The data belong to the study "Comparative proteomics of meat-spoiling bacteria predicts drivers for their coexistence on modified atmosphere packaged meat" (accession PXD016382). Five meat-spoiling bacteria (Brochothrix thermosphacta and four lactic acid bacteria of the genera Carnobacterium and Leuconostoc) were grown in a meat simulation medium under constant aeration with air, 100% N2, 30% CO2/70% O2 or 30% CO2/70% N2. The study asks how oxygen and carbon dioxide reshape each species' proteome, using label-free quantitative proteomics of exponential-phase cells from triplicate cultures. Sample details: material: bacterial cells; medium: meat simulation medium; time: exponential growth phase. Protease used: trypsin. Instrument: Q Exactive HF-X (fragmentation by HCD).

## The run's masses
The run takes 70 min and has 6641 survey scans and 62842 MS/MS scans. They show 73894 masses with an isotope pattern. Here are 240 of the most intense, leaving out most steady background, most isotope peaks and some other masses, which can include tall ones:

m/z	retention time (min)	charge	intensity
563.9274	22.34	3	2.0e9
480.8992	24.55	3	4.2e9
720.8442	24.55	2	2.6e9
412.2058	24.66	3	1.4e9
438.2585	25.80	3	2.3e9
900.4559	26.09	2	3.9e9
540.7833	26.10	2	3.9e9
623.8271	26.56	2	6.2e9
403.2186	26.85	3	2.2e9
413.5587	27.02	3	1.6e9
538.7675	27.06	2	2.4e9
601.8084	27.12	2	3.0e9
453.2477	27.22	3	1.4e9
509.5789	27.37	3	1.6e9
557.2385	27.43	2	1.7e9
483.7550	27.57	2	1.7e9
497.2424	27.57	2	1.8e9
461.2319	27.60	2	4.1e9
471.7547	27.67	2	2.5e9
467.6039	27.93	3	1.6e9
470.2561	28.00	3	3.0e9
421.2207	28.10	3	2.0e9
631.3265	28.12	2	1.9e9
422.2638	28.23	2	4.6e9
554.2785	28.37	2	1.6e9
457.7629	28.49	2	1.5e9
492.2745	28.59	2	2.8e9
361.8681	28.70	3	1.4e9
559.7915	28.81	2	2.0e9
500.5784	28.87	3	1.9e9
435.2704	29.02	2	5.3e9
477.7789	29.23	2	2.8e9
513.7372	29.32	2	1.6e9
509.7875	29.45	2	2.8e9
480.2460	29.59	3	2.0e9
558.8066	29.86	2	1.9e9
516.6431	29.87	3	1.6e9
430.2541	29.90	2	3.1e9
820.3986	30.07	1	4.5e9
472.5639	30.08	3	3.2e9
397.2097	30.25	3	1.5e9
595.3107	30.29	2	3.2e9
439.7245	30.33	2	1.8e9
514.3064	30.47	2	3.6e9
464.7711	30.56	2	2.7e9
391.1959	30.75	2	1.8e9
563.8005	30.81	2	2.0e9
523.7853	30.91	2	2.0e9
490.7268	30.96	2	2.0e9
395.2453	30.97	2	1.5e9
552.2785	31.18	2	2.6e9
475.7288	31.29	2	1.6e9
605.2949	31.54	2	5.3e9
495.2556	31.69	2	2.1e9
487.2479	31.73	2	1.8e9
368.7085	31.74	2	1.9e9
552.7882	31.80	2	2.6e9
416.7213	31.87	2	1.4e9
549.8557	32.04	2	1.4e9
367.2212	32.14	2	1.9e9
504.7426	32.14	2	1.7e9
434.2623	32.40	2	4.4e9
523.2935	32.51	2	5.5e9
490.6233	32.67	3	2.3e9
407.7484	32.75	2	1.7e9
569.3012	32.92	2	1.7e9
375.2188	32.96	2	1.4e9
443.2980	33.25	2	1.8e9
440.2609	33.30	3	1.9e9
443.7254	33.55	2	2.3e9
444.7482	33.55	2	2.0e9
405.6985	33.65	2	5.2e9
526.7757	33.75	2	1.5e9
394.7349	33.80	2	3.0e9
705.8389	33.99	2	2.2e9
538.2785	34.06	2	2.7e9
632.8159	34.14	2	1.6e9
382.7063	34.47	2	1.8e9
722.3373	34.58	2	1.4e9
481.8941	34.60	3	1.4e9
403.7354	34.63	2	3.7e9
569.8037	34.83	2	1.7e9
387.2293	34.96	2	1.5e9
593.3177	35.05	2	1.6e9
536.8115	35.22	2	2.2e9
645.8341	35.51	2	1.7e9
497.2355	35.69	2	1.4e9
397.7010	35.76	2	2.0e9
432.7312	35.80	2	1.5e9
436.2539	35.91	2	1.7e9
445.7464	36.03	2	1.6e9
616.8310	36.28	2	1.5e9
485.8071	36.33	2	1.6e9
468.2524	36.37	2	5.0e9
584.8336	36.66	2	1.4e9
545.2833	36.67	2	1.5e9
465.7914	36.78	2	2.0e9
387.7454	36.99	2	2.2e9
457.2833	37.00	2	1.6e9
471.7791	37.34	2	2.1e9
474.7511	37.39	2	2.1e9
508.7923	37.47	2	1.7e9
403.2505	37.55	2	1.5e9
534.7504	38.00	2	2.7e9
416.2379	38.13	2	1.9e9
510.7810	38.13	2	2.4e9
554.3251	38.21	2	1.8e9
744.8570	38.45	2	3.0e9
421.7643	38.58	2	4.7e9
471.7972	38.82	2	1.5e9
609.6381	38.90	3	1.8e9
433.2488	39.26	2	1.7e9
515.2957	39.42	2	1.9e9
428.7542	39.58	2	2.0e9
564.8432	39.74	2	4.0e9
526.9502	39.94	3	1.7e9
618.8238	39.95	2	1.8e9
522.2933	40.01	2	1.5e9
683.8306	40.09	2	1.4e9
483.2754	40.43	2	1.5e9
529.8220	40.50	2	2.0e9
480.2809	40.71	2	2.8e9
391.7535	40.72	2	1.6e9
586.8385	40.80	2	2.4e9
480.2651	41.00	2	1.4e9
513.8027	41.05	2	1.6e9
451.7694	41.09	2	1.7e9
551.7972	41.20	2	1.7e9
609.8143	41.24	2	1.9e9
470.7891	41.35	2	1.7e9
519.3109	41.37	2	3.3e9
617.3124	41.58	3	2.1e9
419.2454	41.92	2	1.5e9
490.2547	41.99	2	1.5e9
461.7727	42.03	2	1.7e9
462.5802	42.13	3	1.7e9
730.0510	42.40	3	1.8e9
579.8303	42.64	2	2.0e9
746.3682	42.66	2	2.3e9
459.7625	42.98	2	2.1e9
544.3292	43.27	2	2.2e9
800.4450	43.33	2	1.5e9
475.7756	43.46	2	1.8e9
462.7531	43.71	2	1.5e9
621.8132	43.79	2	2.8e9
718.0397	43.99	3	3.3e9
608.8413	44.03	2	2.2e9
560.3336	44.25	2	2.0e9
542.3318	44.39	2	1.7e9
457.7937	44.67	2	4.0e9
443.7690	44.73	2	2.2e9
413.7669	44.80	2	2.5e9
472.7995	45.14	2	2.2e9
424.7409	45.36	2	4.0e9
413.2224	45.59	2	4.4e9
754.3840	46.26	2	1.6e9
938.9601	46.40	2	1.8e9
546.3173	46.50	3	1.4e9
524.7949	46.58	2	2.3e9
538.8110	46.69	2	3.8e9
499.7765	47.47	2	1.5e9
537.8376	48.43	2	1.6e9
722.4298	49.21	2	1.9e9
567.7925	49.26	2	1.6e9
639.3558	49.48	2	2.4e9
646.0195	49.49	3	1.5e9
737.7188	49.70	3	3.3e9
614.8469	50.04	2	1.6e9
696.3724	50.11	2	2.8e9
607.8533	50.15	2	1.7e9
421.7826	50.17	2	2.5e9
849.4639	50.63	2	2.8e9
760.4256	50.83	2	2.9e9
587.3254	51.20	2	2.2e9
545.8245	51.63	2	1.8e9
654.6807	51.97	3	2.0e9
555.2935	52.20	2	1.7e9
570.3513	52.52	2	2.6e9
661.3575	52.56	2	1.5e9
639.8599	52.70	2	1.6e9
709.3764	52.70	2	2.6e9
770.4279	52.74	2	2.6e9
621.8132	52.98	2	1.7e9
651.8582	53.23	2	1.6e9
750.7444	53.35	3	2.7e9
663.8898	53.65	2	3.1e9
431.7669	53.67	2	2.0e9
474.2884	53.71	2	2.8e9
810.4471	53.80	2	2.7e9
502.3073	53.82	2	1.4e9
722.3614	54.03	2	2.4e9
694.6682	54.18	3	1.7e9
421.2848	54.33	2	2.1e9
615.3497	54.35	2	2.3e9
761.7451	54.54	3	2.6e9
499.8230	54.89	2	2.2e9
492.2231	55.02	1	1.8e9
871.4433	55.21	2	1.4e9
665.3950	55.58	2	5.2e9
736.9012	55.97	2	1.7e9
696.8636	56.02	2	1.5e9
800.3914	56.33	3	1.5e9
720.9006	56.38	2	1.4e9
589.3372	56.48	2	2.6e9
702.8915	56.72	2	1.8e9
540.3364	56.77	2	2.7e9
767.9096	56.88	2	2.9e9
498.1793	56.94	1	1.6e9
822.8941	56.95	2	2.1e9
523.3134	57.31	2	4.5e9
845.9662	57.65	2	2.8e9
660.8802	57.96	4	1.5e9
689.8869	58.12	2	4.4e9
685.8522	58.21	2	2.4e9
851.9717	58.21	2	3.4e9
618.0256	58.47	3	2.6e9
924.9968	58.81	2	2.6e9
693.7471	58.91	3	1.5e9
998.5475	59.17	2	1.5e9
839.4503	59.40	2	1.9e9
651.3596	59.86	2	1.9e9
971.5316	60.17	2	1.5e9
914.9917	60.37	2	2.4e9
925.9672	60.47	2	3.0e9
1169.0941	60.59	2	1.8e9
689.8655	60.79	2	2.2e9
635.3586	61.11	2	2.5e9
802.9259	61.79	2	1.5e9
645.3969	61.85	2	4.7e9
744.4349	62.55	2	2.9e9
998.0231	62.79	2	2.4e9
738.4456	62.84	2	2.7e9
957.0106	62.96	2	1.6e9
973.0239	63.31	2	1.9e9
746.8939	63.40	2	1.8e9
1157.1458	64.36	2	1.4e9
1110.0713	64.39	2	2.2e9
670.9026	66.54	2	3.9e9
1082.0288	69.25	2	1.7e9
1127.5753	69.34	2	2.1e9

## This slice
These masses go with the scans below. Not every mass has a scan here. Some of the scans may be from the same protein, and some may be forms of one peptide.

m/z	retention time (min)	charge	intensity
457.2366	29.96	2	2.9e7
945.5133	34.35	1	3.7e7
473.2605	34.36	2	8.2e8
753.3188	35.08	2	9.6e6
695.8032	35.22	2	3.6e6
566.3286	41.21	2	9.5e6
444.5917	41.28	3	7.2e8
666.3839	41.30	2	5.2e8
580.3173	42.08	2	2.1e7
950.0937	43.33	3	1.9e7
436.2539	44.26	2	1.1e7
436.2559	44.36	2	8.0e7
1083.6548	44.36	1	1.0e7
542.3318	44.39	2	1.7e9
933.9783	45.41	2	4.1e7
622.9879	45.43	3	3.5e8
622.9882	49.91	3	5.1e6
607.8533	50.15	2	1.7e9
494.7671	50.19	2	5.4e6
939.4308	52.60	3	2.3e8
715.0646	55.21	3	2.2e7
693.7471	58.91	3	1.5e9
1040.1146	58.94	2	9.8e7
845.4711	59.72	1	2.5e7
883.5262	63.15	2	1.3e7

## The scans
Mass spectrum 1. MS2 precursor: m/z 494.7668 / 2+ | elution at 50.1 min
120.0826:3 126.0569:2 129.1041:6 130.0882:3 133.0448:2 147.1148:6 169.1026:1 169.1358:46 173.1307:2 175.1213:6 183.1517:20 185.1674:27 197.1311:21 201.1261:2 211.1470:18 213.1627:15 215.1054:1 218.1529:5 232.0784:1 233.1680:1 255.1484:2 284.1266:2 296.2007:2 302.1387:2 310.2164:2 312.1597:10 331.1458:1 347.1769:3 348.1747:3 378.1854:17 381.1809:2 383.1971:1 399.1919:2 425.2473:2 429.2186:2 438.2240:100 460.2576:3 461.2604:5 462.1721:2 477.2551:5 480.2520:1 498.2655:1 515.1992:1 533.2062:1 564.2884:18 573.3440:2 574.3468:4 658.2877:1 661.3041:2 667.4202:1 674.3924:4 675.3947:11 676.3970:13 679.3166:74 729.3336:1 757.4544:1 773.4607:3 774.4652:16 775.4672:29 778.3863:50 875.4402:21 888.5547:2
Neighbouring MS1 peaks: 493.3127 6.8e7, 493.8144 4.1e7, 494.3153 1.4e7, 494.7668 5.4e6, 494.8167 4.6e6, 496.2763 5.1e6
Best match: LPVDSVC(cam)AK, near certain
Matched peaks: 147.1148 y1; 218.1529 y2; 378.1854 y3; 477.2551 y4; 564.2884 y5; 679.3166 y6; 778.3863 y7; 875.4402 y8; 438.2240 y8++; 211.1470 b2; 310.2164 b3; 425.2473 b4; 129.1041 y1-H2O; 130.0882 y1-NH3; 201.1261 y2-NH3; 661.3041 y6-H2O; 381.1809 y7-NH3++; 429.2186 y8-H2O++; 183.1517 a2; 169.1358 PV-CO internal; 197.1311 PV internal; 215.1054 VD internal; 232.0784 C(cam)A internal; 284.1266 VDS-H2O internal; 302.1387 VDS internal; 312.1597 PVD internal; 331.1458 VC(cam)A internal; 399.1919 PVDS internal; 462.1721 DSVC(cam) internal; 498.2655 PVDSV internal; 133.0448 imm(C(cam))

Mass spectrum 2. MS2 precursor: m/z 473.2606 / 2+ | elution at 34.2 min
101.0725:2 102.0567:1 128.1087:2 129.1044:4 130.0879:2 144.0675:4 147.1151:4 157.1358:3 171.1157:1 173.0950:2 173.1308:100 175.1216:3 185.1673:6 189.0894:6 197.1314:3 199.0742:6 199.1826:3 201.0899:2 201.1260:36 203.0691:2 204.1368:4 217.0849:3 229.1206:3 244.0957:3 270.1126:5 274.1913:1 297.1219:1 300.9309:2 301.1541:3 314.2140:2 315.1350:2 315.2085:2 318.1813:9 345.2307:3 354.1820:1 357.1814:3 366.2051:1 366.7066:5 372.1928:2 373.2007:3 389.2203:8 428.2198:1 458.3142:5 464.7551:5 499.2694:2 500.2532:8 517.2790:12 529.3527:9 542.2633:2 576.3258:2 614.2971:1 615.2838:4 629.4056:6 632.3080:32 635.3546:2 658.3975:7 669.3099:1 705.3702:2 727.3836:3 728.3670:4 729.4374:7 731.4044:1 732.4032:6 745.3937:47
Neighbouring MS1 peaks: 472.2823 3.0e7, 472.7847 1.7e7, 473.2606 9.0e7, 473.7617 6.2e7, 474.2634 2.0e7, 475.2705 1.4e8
Best match: SLLDQANGK, near certain
Matched peaks: 147.1151 y1; 204.1368 y2; 318.1813 y3; 389.2203 y4; 517.2790 y5; 632.3080 y6; 745.3937 y7; 373.2007 y7++; 201.1260 b2; 314.2140 b3; 129.1044 y1-H2O; 130.0879 y1-NH3; 301.1541 y3-NH3; 372.1928 y4-NH3; 500.2532 y5-NH3; 614.2971 y6-H2O; 615.2838 y6-NH3; 727.3836 y7-H2O; 728.3670 y7-NH3; 173.1308 a2; 229.1206 LD internal; 244.0957 DQ internal; 315.1350 DQA internal; 357.1814 LDQ internal; 428.2198 LDQA internal; 101.0725 imm(Q)

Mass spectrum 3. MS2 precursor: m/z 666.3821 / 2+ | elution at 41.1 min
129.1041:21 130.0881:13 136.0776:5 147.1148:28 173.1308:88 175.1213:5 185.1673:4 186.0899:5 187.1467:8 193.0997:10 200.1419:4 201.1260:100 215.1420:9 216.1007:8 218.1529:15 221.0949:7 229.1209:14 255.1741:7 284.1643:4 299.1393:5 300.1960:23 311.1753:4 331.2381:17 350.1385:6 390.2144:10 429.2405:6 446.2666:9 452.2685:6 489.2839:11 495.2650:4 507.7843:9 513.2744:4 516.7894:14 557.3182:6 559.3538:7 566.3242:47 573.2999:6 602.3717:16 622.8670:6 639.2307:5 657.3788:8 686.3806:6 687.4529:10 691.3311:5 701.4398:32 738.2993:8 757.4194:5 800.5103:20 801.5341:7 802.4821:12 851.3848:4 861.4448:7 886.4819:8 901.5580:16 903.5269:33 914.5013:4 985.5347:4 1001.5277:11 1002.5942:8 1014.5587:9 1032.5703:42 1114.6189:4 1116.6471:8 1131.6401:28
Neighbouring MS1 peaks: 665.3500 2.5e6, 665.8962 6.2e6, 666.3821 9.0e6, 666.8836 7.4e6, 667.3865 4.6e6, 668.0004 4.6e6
Best match: SLVETDKIDLAK, near certain
Matched peaks: 147.1148 y1; 218.1529 y2; 331.2381 y3; 446.2666 y4; 559.3538 y5; 687.4529 y6; 802.4821 y7; 903.5269 y8; 452.2685 y8++; 1032.5703 y9; 516.7894 y9++; 1131.6401 y10; 566.3242 y10++; 622.8670 y11++; 201.1260 b2; 300.1960 b3; 429.2405 b4; 1001.5277 b9; 1114.6189 b10; 129.1041 y1-H2O; 130.0881 y1-NH3; 200.1419 y2-H2O; 1014.5587 y9-H2O; 507.7843 y9-H2O++; 557.3182 y10-H2O++; 173.1308 a2; 657.3788 parent-H2O++; 229.1209 VE internal

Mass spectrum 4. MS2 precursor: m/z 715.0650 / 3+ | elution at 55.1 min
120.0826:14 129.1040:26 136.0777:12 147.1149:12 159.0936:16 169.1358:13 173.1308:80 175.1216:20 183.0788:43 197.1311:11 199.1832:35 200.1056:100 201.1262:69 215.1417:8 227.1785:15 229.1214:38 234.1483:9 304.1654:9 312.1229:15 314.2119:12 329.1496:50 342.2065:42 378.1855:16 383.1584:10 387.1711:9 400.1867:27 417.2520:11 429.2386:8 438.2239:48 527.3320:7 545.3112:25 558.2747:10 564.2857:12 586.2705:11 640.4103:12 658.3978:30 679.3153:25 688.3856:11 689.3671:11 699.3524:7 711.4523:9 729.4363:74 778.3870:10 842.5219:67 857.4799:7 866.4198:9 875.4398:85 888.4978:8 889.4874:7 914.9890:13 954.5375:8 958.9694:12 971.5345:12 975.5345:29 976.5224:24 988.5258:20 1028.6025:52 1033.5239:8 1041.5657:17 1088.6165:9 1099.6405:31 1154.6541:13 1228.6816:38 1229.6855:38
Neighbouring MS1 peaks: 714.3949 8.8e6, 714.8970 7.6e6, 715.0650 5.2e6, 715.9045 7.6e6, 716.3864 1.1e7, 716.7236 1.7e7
Best match: SLLDQAN(deam)GKLILPVDSVC(cam)AK isolated at M+1, very likely or SLLDQ(deam)ANGKLILPVDSVC(cam)AK isolated at M+1, long shot
Matched peaks (best match): 147.1149 y1; 378.1855 y3; 564.2857 y5; 679.3153 y6; 778.3870 y7; 875.4398 y8; 438.2239 y8++; 988.5258 y9; 857.4799 y16++; 914.9890 y17++; 971.5345 y18++; 201.1262 b2; 314.2119 b3; 429.2386 b4; 1041.5657 b10; 1154.6541 b11; 129.1040 y1-H2O; 173.1308 a2; 342.2065 LLD internal

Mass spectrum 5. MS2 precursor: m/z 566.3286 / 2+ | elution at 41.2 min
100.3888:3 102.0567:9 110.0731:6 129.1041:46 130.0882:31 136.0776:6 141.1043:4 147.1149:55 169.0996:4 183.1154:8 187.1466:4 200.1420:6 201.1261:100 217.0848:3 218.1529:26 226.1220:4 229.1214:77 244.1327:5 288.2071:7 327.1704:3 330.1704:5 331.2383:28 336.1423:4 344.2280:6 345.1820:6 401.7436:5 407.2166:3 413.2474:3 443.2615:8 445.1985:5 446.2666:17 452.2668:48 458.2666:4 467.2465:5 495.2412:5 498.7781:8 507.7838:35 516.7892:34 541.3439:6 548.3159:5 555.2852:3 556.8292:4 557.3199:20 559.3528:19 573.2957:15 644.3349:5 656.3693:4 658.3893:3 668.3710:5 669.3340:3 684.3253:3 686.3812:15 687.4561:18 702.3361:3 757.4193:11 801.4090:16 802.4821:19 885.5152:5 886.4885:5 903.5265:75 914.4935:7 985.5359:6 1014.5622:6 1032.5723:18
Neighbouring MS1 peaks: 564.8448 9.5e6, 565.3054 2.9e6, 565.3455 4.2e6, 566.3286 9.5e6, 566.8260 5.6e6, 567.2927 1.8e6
Against scan 3, the neutral mass is about 200.11 Da lighter. Recurring here: scan 3's y4, y5, y6, y7, y8, y8++, y9 and y9++. Moved by the same mass: scan 3's b9 to 801.4090 (b7 here), b10 to 914.4935 (b8 here).
Best match: VETDKIDLAK, very likely
Matched peaks: 147.1149 y1; 218.1529 y2; 331.2383 y3; 446.2666 y4; 559.3528 y5; 687.4561 y6; 344.2280 y6++; 802.4821 y7; 401.7436 y7++; 903.5265 y8; 452.2668 y8++; 1032.5723 y9; 516.7892 y9++; 229.1214 b2; 330.1704 b3; 445.1985 b4; 573.2957 b5; 686.3812 b6; 801.4090 b7; 914.4935 b8; 985.5359 b9; 129.1041 y1-H2O; 130.0882 y1-NH3; 200.1420 y2-H2O; 541.3439 y5-H2O; 885.5152 y8-H2O; 443.2615 y8-H2O++; 1014.5622 y9-H2O; 507.7838 y9-H2O++; 555.2852 b5-H2O; 668.3710 b6-H2O; 201.1261 a2; 658.3893 a6; 557.3199 parent-H2O++; 217.0848 TD internal; 244.1327 DK internal; 327.1704 TDK-H2O internal; 345.1820 TDK internal; 413.2474 IDLA internal; 458.2666 TDKI internal; 102.0567 imm(E)

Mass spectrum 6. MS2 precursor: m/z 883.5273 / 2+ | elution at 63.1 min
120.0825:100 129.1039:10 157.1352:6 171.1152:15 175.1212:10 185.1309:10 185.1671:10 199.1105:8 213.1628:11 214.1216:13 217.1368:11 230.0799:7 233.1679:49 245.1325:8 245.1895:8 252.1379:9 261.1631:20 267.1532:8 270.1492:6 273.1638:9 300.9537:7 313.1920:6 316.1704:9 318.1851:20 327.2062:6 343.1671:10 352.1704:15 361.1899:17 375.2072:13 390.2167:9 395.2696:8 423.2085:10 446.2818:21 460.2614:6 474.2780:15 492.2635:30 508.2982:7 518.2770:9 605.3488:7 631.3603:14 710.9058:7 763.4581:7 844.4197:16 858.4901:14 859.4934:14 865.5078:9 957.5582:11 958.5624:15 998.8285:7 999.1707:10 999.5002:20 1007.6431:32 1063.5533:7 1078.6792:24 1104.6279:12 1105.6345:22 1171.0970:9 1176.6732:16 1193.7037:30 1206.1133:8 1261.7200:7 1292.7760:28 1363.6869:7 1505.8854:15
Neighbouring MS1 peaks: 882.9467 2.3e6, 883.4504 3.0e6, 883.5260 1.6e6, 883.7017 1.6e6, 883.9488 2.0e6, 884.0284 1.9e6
Best match: FIGGVVDAPERPLVAIL, near certain
Matched peaks: 245.1895 y2; 1007.6431 y9; 1078.6792 y10; 1193.7037 y11; 1292.7760 y12; 1505.8854 y15; 261.1631 b2; 318.1851 b3; 375.2072 b4; 474.2780 b5; 1176.6732 y11-NH3; 233.1679 a2; 446.2818 a5; 157.1352 AI-CO internal; 171.1152 IG internal; 185.1309 AI internal; 185.1671 LV-CO internal; 213.1628 LV internal; 214.1216 GGV internal; 313.1920 GGVV internal; 327.2062 IGGV internal; 120.0825 imm(F)

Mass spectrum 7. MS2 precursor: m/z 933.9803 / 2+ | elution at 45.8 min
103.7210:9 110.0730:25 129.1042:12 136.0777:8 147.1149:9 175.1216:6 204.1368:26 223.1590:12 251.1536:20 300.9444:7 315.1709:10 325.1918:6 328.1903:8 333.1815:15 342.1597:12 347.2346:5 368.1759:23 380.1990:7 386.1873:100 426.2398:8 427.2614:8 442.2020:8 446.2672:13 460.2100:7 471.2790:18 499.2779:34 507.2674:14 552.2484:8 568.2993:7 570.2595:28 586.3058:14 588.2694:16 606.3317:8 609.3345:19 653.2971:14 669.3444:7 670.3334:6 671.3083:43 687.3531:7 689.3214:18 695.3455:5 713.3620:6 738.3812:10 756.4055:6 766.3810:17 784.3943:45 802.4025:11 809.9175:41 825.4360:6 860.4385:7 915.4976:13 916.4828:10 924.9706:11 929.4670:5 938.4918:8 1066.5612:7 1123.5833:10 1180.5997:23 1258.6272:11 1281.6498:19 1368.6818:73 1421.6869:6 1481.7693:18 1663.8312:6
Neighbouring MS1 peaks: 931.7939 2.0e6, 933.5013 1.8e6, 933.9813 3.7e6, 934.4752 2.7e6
Best match: FTHISTGGGASLEYLEGK, near certain
Matched peaks: 147.1149 y1; 204.1368 y2; 333.1815 y3; 446.2672 y4; 609.3345 y5; 738.3812 y6; 938.4918 y8; 1066.5612 y10; 1123.5833 y11; 1180.5997 y12; 1281.6498 y13; 1368.6818 y14; 1481.7693 y15; 809.9175 y16++; 860.4385 y17++; 386.1873 b3; 499.2779 b4; 586.3058 b5; 687.3531 b6; 929.4670 b10; 1258.6272 b13; 1421.6869 b14; 1663.8312 b16; 129.1042 y1-H2O; 315.1709 y3-H2O; 368.1759 b3-H2O; 568.2993 b5-H2O; 669.3444 b6-H2O; 471.2790 a4; 924.9706 parent-H2O++; 223.1590 HI-CO internal; 251.1536 HI internal; 110.0730 imm(H); 136.0777 imm(Y)

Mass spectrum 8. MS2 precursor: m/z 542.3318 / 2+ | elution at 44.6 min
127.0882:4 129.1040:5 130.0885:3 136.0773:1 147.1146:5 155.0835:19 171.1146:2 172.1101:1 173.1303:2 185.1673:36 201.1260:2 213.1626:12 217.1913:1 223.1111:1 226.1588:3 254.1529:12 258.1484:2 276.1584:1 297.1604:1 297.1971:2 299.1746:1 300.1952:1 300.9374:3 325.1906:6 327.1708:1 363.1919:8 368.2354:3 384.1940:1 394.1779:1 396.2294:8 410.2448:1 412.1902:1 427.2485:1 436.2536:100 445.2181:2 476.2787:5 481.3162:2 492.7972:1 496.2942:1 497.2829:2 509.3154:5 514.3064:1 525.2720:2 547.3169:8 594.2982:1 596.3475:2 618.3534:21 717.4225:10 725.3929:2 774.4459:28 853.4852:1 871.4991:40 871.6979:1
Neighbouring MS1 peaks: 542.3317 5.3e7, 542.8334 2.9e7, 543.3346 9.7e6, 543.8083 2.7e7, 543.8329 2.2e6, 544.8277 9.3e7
Best match: VLPGVAAISEK, near certain
Matched peaks: 147.1146 y1; 276.1584 y2; 363.1919 y3; 476.2787 y4; 547.3169 y5; 618.3534 y6; 717.4225 y7; 774.4459 y8; 871.4991 y9; 436.2536 y9++; 492.7972 y10++; 213.1626 b2; 129.1040 y1-H2O; 130.0885 y1-NH3; 258.1484 y2-H2O; 853.4852 y9-H2O; 427.2485 y9-H2O++; 185.1673 a2; 127.0882 PG-CO internal; 155.0835 PG internal; 171.1146 VA internal; 173.1303 IS-CO internal; 201.1260 IS internal; 254.1529 PGV internal; 299.1746 GVAA internal; 325.1906 PGVA internal; 396.2294 PGVAA internal; 509.3154 PGVAAI internal

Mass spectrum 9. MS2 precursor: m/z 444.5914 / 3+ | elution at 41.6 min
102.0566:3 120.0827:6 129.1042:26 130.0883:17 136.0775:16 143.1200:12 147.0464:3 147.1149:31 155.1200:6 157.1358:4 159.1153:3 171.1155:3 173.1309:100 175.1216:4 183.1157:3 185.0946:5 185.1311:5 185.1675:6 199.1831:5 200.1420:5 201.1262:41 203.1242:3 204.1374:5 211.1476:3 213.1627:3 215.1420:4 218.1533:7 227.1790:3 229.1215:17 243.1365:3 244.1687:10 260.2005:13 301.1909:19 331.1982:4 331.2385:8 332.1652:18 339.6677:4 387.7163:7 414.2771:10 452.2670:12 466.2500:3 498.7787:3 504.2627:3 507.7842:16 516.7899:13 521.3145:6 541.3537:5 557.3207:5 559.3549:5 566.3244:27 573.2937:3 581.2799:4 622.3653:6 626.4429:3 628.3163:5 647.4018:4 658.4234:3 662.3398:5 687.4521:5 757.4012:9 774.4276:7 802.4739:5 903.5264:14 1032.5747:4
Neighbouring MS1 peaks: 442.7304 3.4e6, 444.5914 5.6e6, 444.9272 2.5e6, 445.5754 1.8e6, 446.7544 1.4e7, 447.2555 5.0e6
The same neutral mass as scan 3, in a different charge state and at about the same time. The peaks in common include that scan's y5, y6, y7, y8, y8++, y9, y9++ and y10++.
Best match: SLVETDKIDLAK, near certain
Matched peaks: 147.1149 y1; 218.1533 y2; 331.2385 y3; 559.3549 y5; 687.4521 y6; 802.4739 y7; 903.5264 y8; 452.2670 y8++; 1032.5747 y9; 516.7899 y9++; 566.3244 y10++; 201.1262 b2; 129.1042 y1-H2O; 130.0883 y1-NH3; 200.1420 y2-H2O; 507.7842 y9-H2O++; 557.3207 y10-H2O++; 183.1157 b2-H2O; 173.1309 a2; 157.1358 LA-CO internal; 185.1311 LA internal; 185.1675 LV-CO internal; 213.1627 LV internal; 229.1215 VE internal; 102.0566 imm(E)

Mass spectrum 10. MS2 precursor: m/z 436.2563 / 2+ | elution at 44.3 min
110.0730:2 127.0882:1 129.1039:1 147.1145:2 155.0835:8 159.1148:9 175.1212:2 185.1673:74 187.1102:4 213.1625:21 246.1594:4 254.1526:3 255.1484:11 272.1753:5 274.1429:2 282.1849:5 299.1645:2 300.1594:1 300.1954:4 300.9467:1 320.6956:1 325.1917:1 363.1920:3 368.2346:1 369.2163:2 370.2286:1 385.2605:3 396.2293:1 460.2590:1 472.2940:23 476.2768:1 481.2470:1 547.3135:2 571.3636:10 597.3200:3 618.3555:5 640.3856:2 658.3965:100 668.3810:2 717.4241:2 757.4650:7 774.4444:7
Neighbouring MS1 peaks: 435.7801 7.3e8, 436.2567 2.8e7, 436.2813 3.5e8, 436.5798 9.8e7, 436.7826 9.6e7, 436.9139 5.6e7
Relative to scan 8, the neutral mass is about 212.15 Da lighter. The two peak together, so the shorter may have broken off the longer in the ion source. The peaks in common include scan 8's y1, y3, y4, y5, y6, y7 and y8.
Best match: PGVAAISEK, very likely
Matched peaks: 147.1145 y1; 363.1920 y3; 476.2768 y4; 547.3135 y5; 618.3555 y6; 717.4241 y7; 774.4444 y8; 155.0835 b2; 254.1526 b3; 325.1917 b4; 396.2293 b5; 129.1039 y1-H2O; 127.0882 a2; 368.2346 a5

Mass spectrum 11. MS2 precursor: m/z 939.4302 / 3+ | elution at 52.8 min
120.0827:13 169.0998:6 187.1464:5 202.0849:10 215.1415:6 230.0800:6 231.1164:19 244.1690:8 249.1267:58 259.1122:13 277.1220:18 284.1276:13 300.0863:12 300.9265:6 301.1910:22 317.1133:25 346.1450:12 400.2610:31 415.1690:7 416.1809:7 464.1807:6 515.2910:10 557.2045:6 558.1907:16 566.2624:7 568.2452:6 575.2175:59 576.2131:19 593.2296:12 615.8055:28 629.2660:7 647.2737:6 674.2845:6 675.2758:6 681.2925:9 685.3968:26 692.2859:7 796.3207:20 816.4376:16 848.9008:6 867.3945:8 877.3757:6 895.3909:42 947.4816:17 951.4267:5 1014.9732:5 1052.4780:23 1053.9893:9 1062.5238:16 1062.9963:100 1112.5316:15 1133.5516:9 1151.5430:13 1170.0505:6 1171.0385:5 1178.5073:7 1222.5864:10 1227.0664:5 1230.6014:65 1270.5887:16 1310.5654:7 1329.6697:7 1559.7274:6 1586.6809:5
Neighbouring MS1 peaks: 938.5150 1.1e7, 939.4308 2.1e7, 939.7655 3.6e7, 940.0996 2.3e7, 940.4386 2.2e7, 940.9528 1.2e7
Best match: EFSNDVPTETHDDVPADMMGLDVGPK, near certain
Matched peaks: 244.1690 y2; 301.1910 y3; 400.2610 y4; 515.2910 y5; 685.3968 y7; 816.4376 y8; 947.4816 y9; 1133.5516 y11; 1230.6014 y12; 615.8055 y12++; 1329.6697 y13; 1559.7274 y15; 848.9008 y16++; 1062.9963 y20++; 1112.5316 y21++; 1170.0505 y22++; 1227.0664 y23++; 1270.5887 y24++; 277.1220 b2; 593.2296 b5; 1586.6809 b14; 1053.9893 y20-H2O++; 259.1122 b2-H2O; 346.1450 b3-H2O; 575.2175 b5-H2O; 674.2845 b6-H2O; 675.2758 b6-NH3; 249.1267 a2; 169.0998 PA internal; 202.0849 SN internal; 230.0800 ND internal; 284.1276 PAD internal; 317.1133 SND internal; 415.1690 PADM internal; 416.1809 SNDV internal; 464.1807 FSND internal; 566.2624 PTETH internal; 681.2925 PTETHD internal; 120.0827 imm(F)

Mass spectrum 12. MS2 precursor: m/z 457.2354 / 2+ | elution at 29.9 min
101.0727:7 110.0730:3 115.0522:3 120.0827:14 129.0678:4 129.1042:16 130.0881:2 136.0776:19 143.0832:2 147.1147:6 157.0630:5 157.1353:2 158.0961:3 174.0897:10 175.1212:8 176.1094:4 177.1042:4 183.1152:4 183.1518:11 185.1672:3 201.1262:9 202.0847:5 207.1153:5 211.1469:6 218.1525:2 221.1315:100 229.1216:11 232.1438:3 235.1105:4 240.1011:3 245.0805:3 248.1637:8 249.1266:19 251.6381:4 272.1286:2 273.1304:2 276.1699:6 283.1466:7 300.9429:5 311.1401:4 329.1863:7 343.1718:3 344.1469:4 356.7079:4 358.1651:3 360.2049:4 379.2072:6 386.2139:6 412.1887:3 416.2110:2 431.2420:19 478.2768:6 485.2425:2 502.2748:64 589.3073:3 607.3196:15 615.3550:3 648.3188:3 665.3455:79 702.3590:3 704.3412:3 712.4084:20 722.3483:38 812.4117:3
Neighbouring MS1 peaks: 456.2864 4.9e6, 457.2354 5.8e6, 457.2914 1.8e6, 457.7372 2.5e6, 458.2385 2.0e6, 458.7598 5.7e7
Best match: TFYAAQGR, near certain
Matched peaks: 175.1212 y1; 232.1438 y2; 360.2049 y3; 431.2420 y4; 502.2748 y5; 665.3455 y6; 812.4117 y7; 249.1266 b2; 412.1887 b3; 158.0961 y1-NH3; 343.1718 y3-NH3; 648.3188 y6-NH3; 221.1315 a2; 143.0832 AA internal; 207.1153 YA-CO internal; 235.1105 YA internal; 101.0727 imm(Q); 120.0827 imm(F); 136.0776 imm(Y)

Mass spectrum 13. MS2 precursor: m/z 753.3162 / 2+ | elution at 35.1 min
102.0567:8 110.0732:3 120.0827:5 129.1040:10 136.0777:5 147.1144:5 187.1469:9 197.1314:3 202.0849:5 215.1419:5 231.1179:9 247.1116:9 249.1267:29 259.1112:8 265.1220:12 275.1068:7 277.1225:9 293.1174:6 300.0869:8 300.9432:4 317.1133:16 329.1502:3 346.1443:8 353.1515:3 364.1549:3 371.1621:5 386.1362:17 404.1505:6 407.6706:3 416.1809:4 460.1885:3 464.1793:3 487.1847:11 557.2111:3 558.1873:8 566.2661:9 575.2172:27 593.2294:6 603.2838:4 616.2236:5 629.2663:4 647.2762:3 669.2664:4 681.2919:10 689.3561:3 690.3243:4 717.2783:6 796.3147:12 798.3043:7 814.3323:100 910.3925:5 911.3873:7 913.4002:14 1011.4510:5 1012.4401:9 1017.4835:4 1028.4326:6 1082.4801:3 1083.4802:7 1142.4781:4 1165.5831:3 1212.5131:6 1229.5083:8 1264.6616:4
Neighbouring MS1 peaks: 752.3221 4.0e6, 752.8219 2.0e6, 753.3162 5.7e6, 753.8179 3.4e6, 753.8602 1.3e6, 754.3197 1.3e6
Compared with scan 11, the neutral mass is about 1310.65 Da lighter. Recurring here: scan 11's b2 and b5. Shifted by that mass, divided by the ion's charge: scan 11's y20++ to 407.6706 (y7++ here).
Best match: EFSNDVPTETHDD, near certain
Matched peaks: 386.1362 y3; 487.1847 y4; 616.2236 y5; 717.2783 y6; 814.3323 y7; 407.6706 y7++; 913.4002 y8; 1028.4326 y9; 1142.4781 y10; 1229.5083 y11; 277.1225 b2; 364.1549 b3; 593.2294 b5; 796.3147 y7-H2O; 259.1112 b2-H2O; 346.1443 b3-H2O; 460.1885 b4-H2O; 575.2172 b5-H2O; 102.0567 a1; 249.1267 a2; 197.1314 VP internal; 202.0849 SN internal; 317.1133 SND internal; 329.1502 NDV internal; 416.1809 SNDV internal; 566.2661 PTETH internal; 681.2919 PTETHD internal; 110.0732 imm(H); 120.0827 imm(F)

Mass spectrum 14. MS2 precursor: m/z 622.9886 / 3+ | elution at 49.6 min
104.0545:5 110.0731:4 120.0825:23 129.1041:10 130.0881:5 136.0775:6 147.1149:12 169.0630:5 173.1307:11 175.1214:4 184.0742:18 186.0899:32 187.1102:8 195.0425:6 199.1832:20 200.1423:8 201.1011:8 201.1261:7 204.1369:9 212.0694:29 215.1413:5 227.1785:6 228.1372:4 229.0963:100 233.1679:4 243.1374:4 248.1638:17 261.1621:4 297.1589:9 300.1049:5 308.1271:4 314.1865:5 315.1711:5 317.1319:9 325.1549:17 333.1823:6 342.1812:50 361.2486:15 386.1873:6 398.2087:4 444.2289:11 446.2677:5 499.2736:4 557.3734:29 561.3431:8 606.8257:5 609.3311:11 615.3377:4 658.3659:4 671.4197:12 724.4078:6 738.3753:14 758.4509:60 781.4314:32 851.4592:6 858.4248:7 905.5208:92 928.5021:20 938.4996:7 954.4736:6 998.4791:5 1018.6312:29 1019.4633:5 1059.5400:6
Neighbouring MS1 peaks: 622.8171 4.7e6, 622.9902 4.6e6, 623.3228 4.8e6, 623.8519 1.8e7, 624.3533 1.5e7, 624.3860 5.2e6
Same neutral mass as scan 7, in a different charge state, but 4 min later. Shared peaks include scan 7's b4, y1, y2, y3, y4, y5, y6 and y8.
Best match: FTHISTGGGASLEYLEGK, near certain
Matched peaks: 147.1149 y1; 204.1369 y2; 333.1823 y3; 446.2677 y4; 609.3311 y5; 738.3753 y6; 851.4592 y7; 938.4996 y8; 386.1873 b3; 499.2736 b4; 858.4248 b9; 129.1041 y1-H2O; 130.0881 y1-NH3; 187.1102 y2-NH3; 315.1711 y3-H2O; 998.4791 b11-H2O; 110.0731 imm(H); 120.0825 imm(F); 136.0775 imm(Y)
Apparently also in the isolation window: NNLFSNPVLTK/2 at m/z 623.85, with 229.0963 b2; 248.1638 y2; 342.1812 b3; 361.2486 y3; 557.3734 y5; 671.4197 y6; 758.4509 y7; 905.5208 y8

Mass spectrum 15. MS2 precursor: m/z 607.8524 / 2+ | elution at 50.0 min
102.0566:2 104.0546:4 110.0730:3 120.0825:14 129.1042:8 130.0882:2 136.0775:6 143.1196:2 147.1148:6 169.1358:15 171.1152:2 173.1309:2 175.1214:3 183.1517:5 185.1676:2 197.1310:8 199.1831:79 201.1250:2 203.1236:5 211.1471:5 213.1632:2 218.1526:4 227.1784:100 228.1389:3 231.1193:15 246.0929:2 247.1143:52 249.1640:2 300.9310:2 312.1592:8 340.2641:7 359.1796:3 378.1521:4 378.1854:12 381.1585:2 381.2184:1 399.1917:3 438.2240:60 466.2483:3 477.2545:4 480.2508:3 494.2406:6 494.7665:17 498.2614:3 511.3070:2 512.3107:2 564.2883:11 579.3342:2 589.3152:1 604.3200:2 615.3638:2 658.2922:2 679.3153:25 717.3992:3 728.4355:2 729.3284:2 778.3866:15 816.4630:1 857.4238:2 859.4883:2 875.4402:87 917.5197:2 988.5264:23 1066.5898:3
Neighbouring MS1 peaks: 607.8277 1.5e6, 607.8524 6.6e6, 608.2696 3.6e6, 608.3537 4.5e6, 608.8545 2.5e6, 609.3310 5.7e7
Compared with scan 1, this peptide measures about 226.17 Da heavier. Recurring here: scan 1's y2, y3, y4, y5, y6, y7, y8 and y8++.
Best match: LILPVDSVC(cam)AK, near certain
Matched peaks: 147.1148 y1; 218.1526 y2; 378.1854 y3; 477.2545 y4; 564.2883 y5; 679.3153 y6; 778.3866 y7; 875.4402 y8; 438.2240 y8++; 988.5264 y9; 494.7665 y9++; 227.1784 b2; 340.2641 b3; 129.1042 y1-H2O; 130.0882 y1-NH3; 201.1250 y2-NH3; 857.4238 y8-H2O; 199.1831 a2; 169.1358 PV-CO internal; 183.1517 LP-CO internal; 197.1310 PV internal; 211.1471 LP internal; 312.1592 PVD internal; 399.1917 PVDS internal; 498.2614 PVDSV internal; 658.2922 PVDSVC(cam) internal

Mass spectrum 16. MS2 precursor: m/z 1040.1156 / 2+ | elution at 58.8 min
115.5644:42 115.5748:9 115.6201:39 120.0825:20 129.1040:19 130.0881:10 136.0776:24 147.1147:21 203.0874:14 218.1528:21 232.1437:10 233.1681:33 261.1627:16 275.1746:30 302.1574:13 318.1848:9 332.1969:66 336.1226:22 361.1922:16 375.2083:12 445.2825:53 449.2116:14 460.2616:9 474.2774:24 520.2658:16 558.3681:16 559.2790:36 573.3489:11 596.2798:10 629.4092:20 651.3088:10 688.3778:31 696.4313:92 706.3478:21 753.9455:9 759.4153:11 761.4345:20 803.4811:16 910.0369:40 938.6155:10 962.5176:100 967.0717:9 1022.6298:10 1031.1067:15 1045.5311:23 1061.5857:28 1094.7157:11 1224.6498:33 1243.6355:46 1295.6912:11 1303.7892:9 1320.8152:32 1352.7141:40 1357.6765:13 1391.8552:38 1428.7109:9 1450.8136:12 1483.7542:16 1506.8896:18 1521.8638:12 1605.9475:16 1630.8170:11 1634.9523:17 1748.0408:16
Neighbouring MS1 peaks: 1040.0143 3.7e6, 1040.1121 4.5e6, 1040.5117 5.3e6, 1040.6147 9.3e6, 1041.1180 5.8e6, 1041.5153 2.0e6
Compared with scan 6, the neutral mass is about 313.18 Da heavier. The peaks in common include scan 6's b2, b3, b4 and b5. Moved by the same mass: that scan's y2 to 558.3681 (y6 here), y9 to 1320.8152 (y13 here), y10 to 1391.8552 (y14 here), y11 to 1506.8896 (y15 here), y12 to 1605.9475 (y16 here).
Best match: FIGGVVDAPERPLVAILGGAK, near certain
Matched peaks: 147.1147 y1; 218.1528 y2; 275.1746 y3; 332.1969 y4; 445.2825 y5; 558.3681 y6; 629.4092 y7; 938.6155 y10; 1094.7157 y11; 1320.8152 y13; 1391.8552 y14; 696.4313 y14++; 1506.8896 y15; 753.9455 y15++; 1605.9475 y16; 803.4811 y16++; 910.0369 y19++; 261.1627 b2; 318.1848 b3; 375.2083 b4; 474.2774 b5; 573.3489 b6; 688.3778 b7; 759.4153 b8; 1450.8136 b14; 1521.8638 b15; 761.4345 b15++; 1634.9523 b16; 1748.0408 b17; 129.1040 y1-H2O; 130.0881 y1-NH3; 1303.7892 y13-NH3; 233.1681 a2; 1031.1067 parent-H2O++; 120.0825 imm(F)
Apparently also in the isolation window: GDYLFMGAYVPQATYAVGR/2 at m/z 1040.01, with 232.1437 y2; 336.1226 b3; 449.2116 b4; 596.2798 b5; 962.5176 y9; 1061.5857 y10; 1224.6498 y11; 1295.6912 y12; 1352.7141 y13; 1483.7542 y14; 1630.8170 y15

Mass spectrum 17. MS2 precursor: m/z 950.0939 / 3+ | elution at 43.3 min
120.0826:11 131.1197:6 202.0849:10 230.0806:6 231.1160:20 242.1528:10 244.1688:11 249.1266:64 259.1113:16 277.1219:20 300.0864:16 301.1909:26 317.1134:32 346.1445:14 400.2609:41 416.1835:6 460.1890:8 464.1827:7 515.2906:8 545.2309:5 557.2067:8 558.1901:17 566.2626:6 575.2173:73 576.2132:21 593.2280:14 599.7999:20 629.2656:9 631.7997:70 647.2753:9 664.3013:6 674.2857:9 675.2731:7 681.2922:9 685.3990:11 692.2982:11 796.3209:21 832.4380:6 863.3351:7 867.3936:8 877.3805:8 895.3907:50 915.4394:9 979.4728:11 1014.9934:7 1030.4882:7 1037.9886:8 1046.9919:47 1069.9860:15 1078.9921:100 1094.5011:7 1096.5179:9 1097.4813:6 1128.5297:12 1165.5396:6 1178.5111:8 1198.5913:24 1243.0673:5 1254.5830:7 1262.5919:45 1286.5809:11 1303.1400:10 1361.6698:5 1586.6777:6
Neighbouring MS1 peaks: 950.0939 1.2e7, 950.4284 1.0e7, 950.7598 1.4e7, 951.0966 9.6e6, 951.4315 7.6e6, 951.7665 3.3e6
Relative to scan 11, this peptide measures about 31.99 Da heavier. The peaks in common include scan 11's b2, b5, b14, y2, y3, y4, y5 and y7. Shifted by that mass, divided by the ion's charge: scan 11's y9 to 979.4728, y11 to 1165.5396, y12 to 1262.5919, y12++ to 631.7997, y13 to 1361.6698.
Best match: EFSNDVPTETHDDVPADM(ox)M(ox)GLDVGPK, near certain
Matched peaks: 244.1688 y2; 301.1909 y3; 400.2609 y4; 515.2906 y5; 685.3990 y7; 832.4380 y8; 979.4728 y9; 1094.5011 y10; 1165.5396 y11; 1262.5919 y12; 631.7997 y12++; 1361.6698 y13; 1078.9921 y20++; 1128.5297 y21++; 1243.0673 y23++; 1286.5809 y24++; 277.1219 b2; 593.2280 b5; 692.2982 b6; 1586.6777 b14; 1198.5913 y12-CH4SO; 599.7999 y12-CH4SO++; 1046.9919 y20-CH4SO++; 1069.9860 y20-H2O++; 1254.5830 y24-CH4SO++; 259.1113 b2-H2O; 346.1445 b3-H2O; 460.1890 b4-H2O; 575.2173 b5-H2O; 674.2857 b6-H2O; 675.2731 b6-NH3; 249.1266 a2; 664.3013 a6; 202.0849 SN internal; 230.0806 ND internal; 317.1134 SND internal; 416.1835 SNDV internal; 464.1827 FSND internal; 566.2626 PTETH internal; 681.2922 PTETHD internal; 120.0826 imm(F)

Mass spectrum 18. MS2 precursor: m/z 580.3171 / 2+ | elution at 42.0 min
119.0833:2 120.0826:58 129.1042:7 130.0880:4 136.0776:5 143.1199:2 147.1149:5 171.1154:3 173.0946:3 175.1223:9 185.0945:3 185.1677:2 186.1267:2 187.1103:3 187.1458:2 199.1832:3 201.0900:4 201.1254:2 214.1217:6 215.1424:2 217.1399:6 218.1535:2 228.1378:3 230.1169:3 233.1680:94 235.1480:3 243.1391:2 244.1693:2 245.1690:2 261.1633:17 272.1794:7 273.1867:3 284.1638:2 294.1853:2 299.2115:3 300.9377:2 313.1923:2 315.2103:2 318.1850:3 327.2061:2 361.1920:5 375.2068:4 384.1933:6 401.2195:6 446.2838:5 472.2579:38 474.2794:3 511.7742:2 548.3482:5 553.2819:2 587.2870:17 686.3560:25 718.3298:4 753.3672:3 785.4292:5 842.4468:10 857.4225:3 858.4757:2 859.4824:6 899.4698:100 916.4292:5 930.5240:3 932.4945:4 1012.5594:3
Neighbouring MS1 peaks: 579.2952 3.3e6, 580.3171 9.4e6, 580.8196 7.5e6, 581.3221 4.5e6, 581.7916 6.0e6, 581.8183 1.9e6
Relative to scan 6, the neutral mass is about 606.42 Da lighter. Recurring here: that scan's b2, b3, b4 and b5. Moved by the same mass: that scan's y9 to 401.2195 (y3 here), y10 to 472.2579 (y4 here), y11 to 587.2870 (y5 here), y12 to 686.3560 (y6 here), y15 to 899.4698 (y9 here).
Best match: FIGGVVDAPER, near certain
Matched peaks: 175.1223 y1; 401.2195 y3; 472.2579 y4; 587.2870 y5; 686.3560 y6; 785.4292 y7; 842.4468 y8; 899.4698 y9; 1012.5594 y10; 261.1633 b2; 318.1850 b3; 375.2068 b4; 474.2794 b5; 384.1933 y3-NH3; 233.1680 a2; 446.2838 a5; 143.1199 IG-CO internal; 171.1154 IG internal; 214.1217 GGV internal; 228.1378 IGG internal; 313.1923 GGVV internal; 327.2061 IGGV internal; 120.0826 imm(F)

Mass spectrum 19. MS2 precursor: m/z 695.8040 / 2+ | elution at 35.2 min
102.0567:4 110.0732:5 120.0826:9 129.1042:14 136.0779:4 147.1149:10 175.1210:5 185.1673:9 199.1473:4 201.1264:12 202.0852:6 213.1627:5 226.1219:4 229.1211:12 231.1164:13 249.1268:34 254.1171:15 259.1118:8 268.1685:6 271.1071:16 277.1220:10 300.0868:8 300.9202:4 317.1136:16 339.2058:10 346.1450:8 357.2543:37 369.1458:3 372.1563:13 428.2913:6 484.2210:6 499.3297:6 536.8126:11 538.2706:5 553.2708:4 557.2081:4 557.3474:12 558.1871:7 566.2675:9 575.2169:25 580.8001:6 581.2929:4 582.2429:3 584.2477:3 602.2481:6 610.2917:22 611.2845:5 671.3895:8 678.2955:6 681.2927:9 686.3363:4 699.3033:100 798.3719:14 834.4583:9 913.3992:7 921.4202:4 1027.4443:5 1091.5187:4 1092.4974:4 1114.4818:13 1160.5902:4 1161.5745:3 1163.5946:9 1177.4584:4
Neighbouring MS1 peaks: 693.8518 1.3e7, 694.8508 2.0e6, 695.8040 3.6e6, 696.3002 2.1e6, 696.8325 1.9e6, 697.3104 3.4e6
Relative to scan 13, the neutral mass is about 115.02 Da lighter. The peaks in common include that scan's b2. Moved by the same mass: scan 13's y3 to 271.1071 (y2 here), y4 to 372.1563 (y3 here), y6 to 602.2481 (y5 here), y7 to 699.3033 (y6 here), y8 to 798.3719 (y7 here).
Best match: EFSNDVPTETHD, near certain
Matched peaks: 271.1071 y2; 372.1563 y3; 602.2481 y5; 699.3033 y6; 798.3719 y7; 913.3992 y8; 1027.4443 y9; 1114.4818 y10; 277.1220 b2; 681.2927 y6-H2O; 259.1118 b2-H2O; 346.1450 b3-H2O; 575.2169 b5-H2O; 102.0567 a1; 249.1268 a2; 202.0852 SN internal; 317.1136 SND internal; 566.2675 PTETH internal; 110.0732 imm(H); 120.0826 imm(F)

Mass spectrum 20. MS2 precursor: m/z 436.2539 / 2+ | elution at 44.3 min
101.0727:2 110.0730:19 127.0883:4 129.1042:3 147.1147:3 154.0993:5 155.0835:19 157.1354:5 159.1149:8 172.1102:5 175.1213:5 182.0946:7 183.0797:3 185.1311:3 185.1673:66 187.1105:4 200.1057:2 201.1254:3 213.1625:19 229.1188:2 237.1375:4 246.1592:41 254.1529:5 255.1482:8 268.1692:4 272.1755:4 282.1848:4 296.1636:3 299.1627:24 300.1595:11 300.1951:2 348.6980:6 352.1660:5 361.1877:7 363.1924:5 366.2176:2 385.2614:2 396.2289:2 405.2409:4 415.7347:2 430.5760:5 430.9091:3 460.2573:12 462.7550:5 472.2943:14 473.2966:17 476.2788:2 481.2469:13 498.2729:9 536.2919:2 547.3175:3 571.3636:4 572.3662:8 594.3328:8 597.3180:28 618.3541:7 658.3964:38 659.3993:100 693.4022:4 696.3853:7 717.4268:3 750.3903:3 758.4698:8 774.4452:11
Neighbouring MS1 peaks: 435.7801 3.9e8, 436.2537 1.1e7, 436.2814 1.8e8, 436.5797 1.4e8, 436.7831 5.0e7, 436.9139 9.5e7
The same precursor as scan 10 and at about the same time. The peaks in common include scan 10's b5, y1, y3, y4, y5, y6, y7 and y8.
Best match: PGVAAISEK, very likely
Matched peaks: 147.1147 y1; 363.1924 y3; 476.2788 y4; 547.3175 y5; 618.3541 y6; 717.4268 y7; 774.4452 y8; 155.0835 b2; 254.1529 b3; 396.2289 b5; 129.1042 y1-H2O; 127.0883 a2

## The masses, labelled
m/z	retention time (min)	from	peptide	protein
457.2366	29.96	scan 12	TFYAAQGR	pgk
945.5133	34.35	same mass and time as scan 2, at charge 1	SLLDQANGK	pgk
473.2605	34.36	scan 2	SLLDQANGK	pgk
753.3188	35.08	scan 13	EFSNDVPTETHDD	pgk
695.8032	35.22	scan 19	EFSNDVPTETHD	pgk
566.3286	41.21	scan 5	VETDKIDLAK	pgk
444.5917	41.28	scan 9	SLVETDKIDLAK	pgk
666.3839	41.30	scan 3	SLVETDKIDLAK	pgk
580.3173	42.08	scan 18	FIGGVVDAPER	pgk
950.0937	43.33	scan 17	EFSNDVPTETHDDVPADM(ox)M(ox)GLDVGPK	pgk
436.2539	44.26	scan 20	PGVAAISEK	pgk
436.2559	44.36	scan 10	PGVAAISEK	pgk
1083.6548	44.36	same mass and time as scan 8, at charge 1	VLPGVAAISEK	pgk
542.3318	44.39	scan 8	VLPGVAAISEK	pgk
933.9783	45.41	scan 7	FTHISTGGGASLEYLEGK	pgk
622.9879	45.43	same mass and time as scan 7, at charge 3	FTHISTGGGASLEYLEGK	pgk
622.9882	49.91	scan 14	FTHISTGGGASLEYLEGK	pgk
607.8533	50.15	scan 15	LILPVDSVC(cam)AK	pgk
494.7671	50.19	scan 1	LPVDSVC(cam)AK	pgk
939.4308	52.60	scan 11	EFSNDVPTETHDDVPADMMGLDVGPK	pgk
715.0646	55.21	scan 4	SLLDQAN(deam)GKLILPVDSVC(cam)AK isolated at M+1	pgk
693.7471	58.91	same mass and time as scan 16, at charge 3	FIGGVVDAPERPLVAILGGAK	pgk
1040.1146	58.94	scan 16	FIGGVVDAPERPLVAILGGAK	pgk
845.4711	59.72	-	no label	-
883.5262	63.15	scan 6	FIGGVVDAPERPLVAIL	pgk

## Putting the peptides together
- Scans 1, 2, 3, 4, 5, 6, 7, 8, 9, 10, 11, 12, 13, 14, 15, 16, 17, 18, 19 and 20: 16 peptides of Phosphoglycerate kinase (pgk, A0AAW9JT32). These scans cover residues 182-202, 229-236, 241-298 and 366-394 of its 394 residues.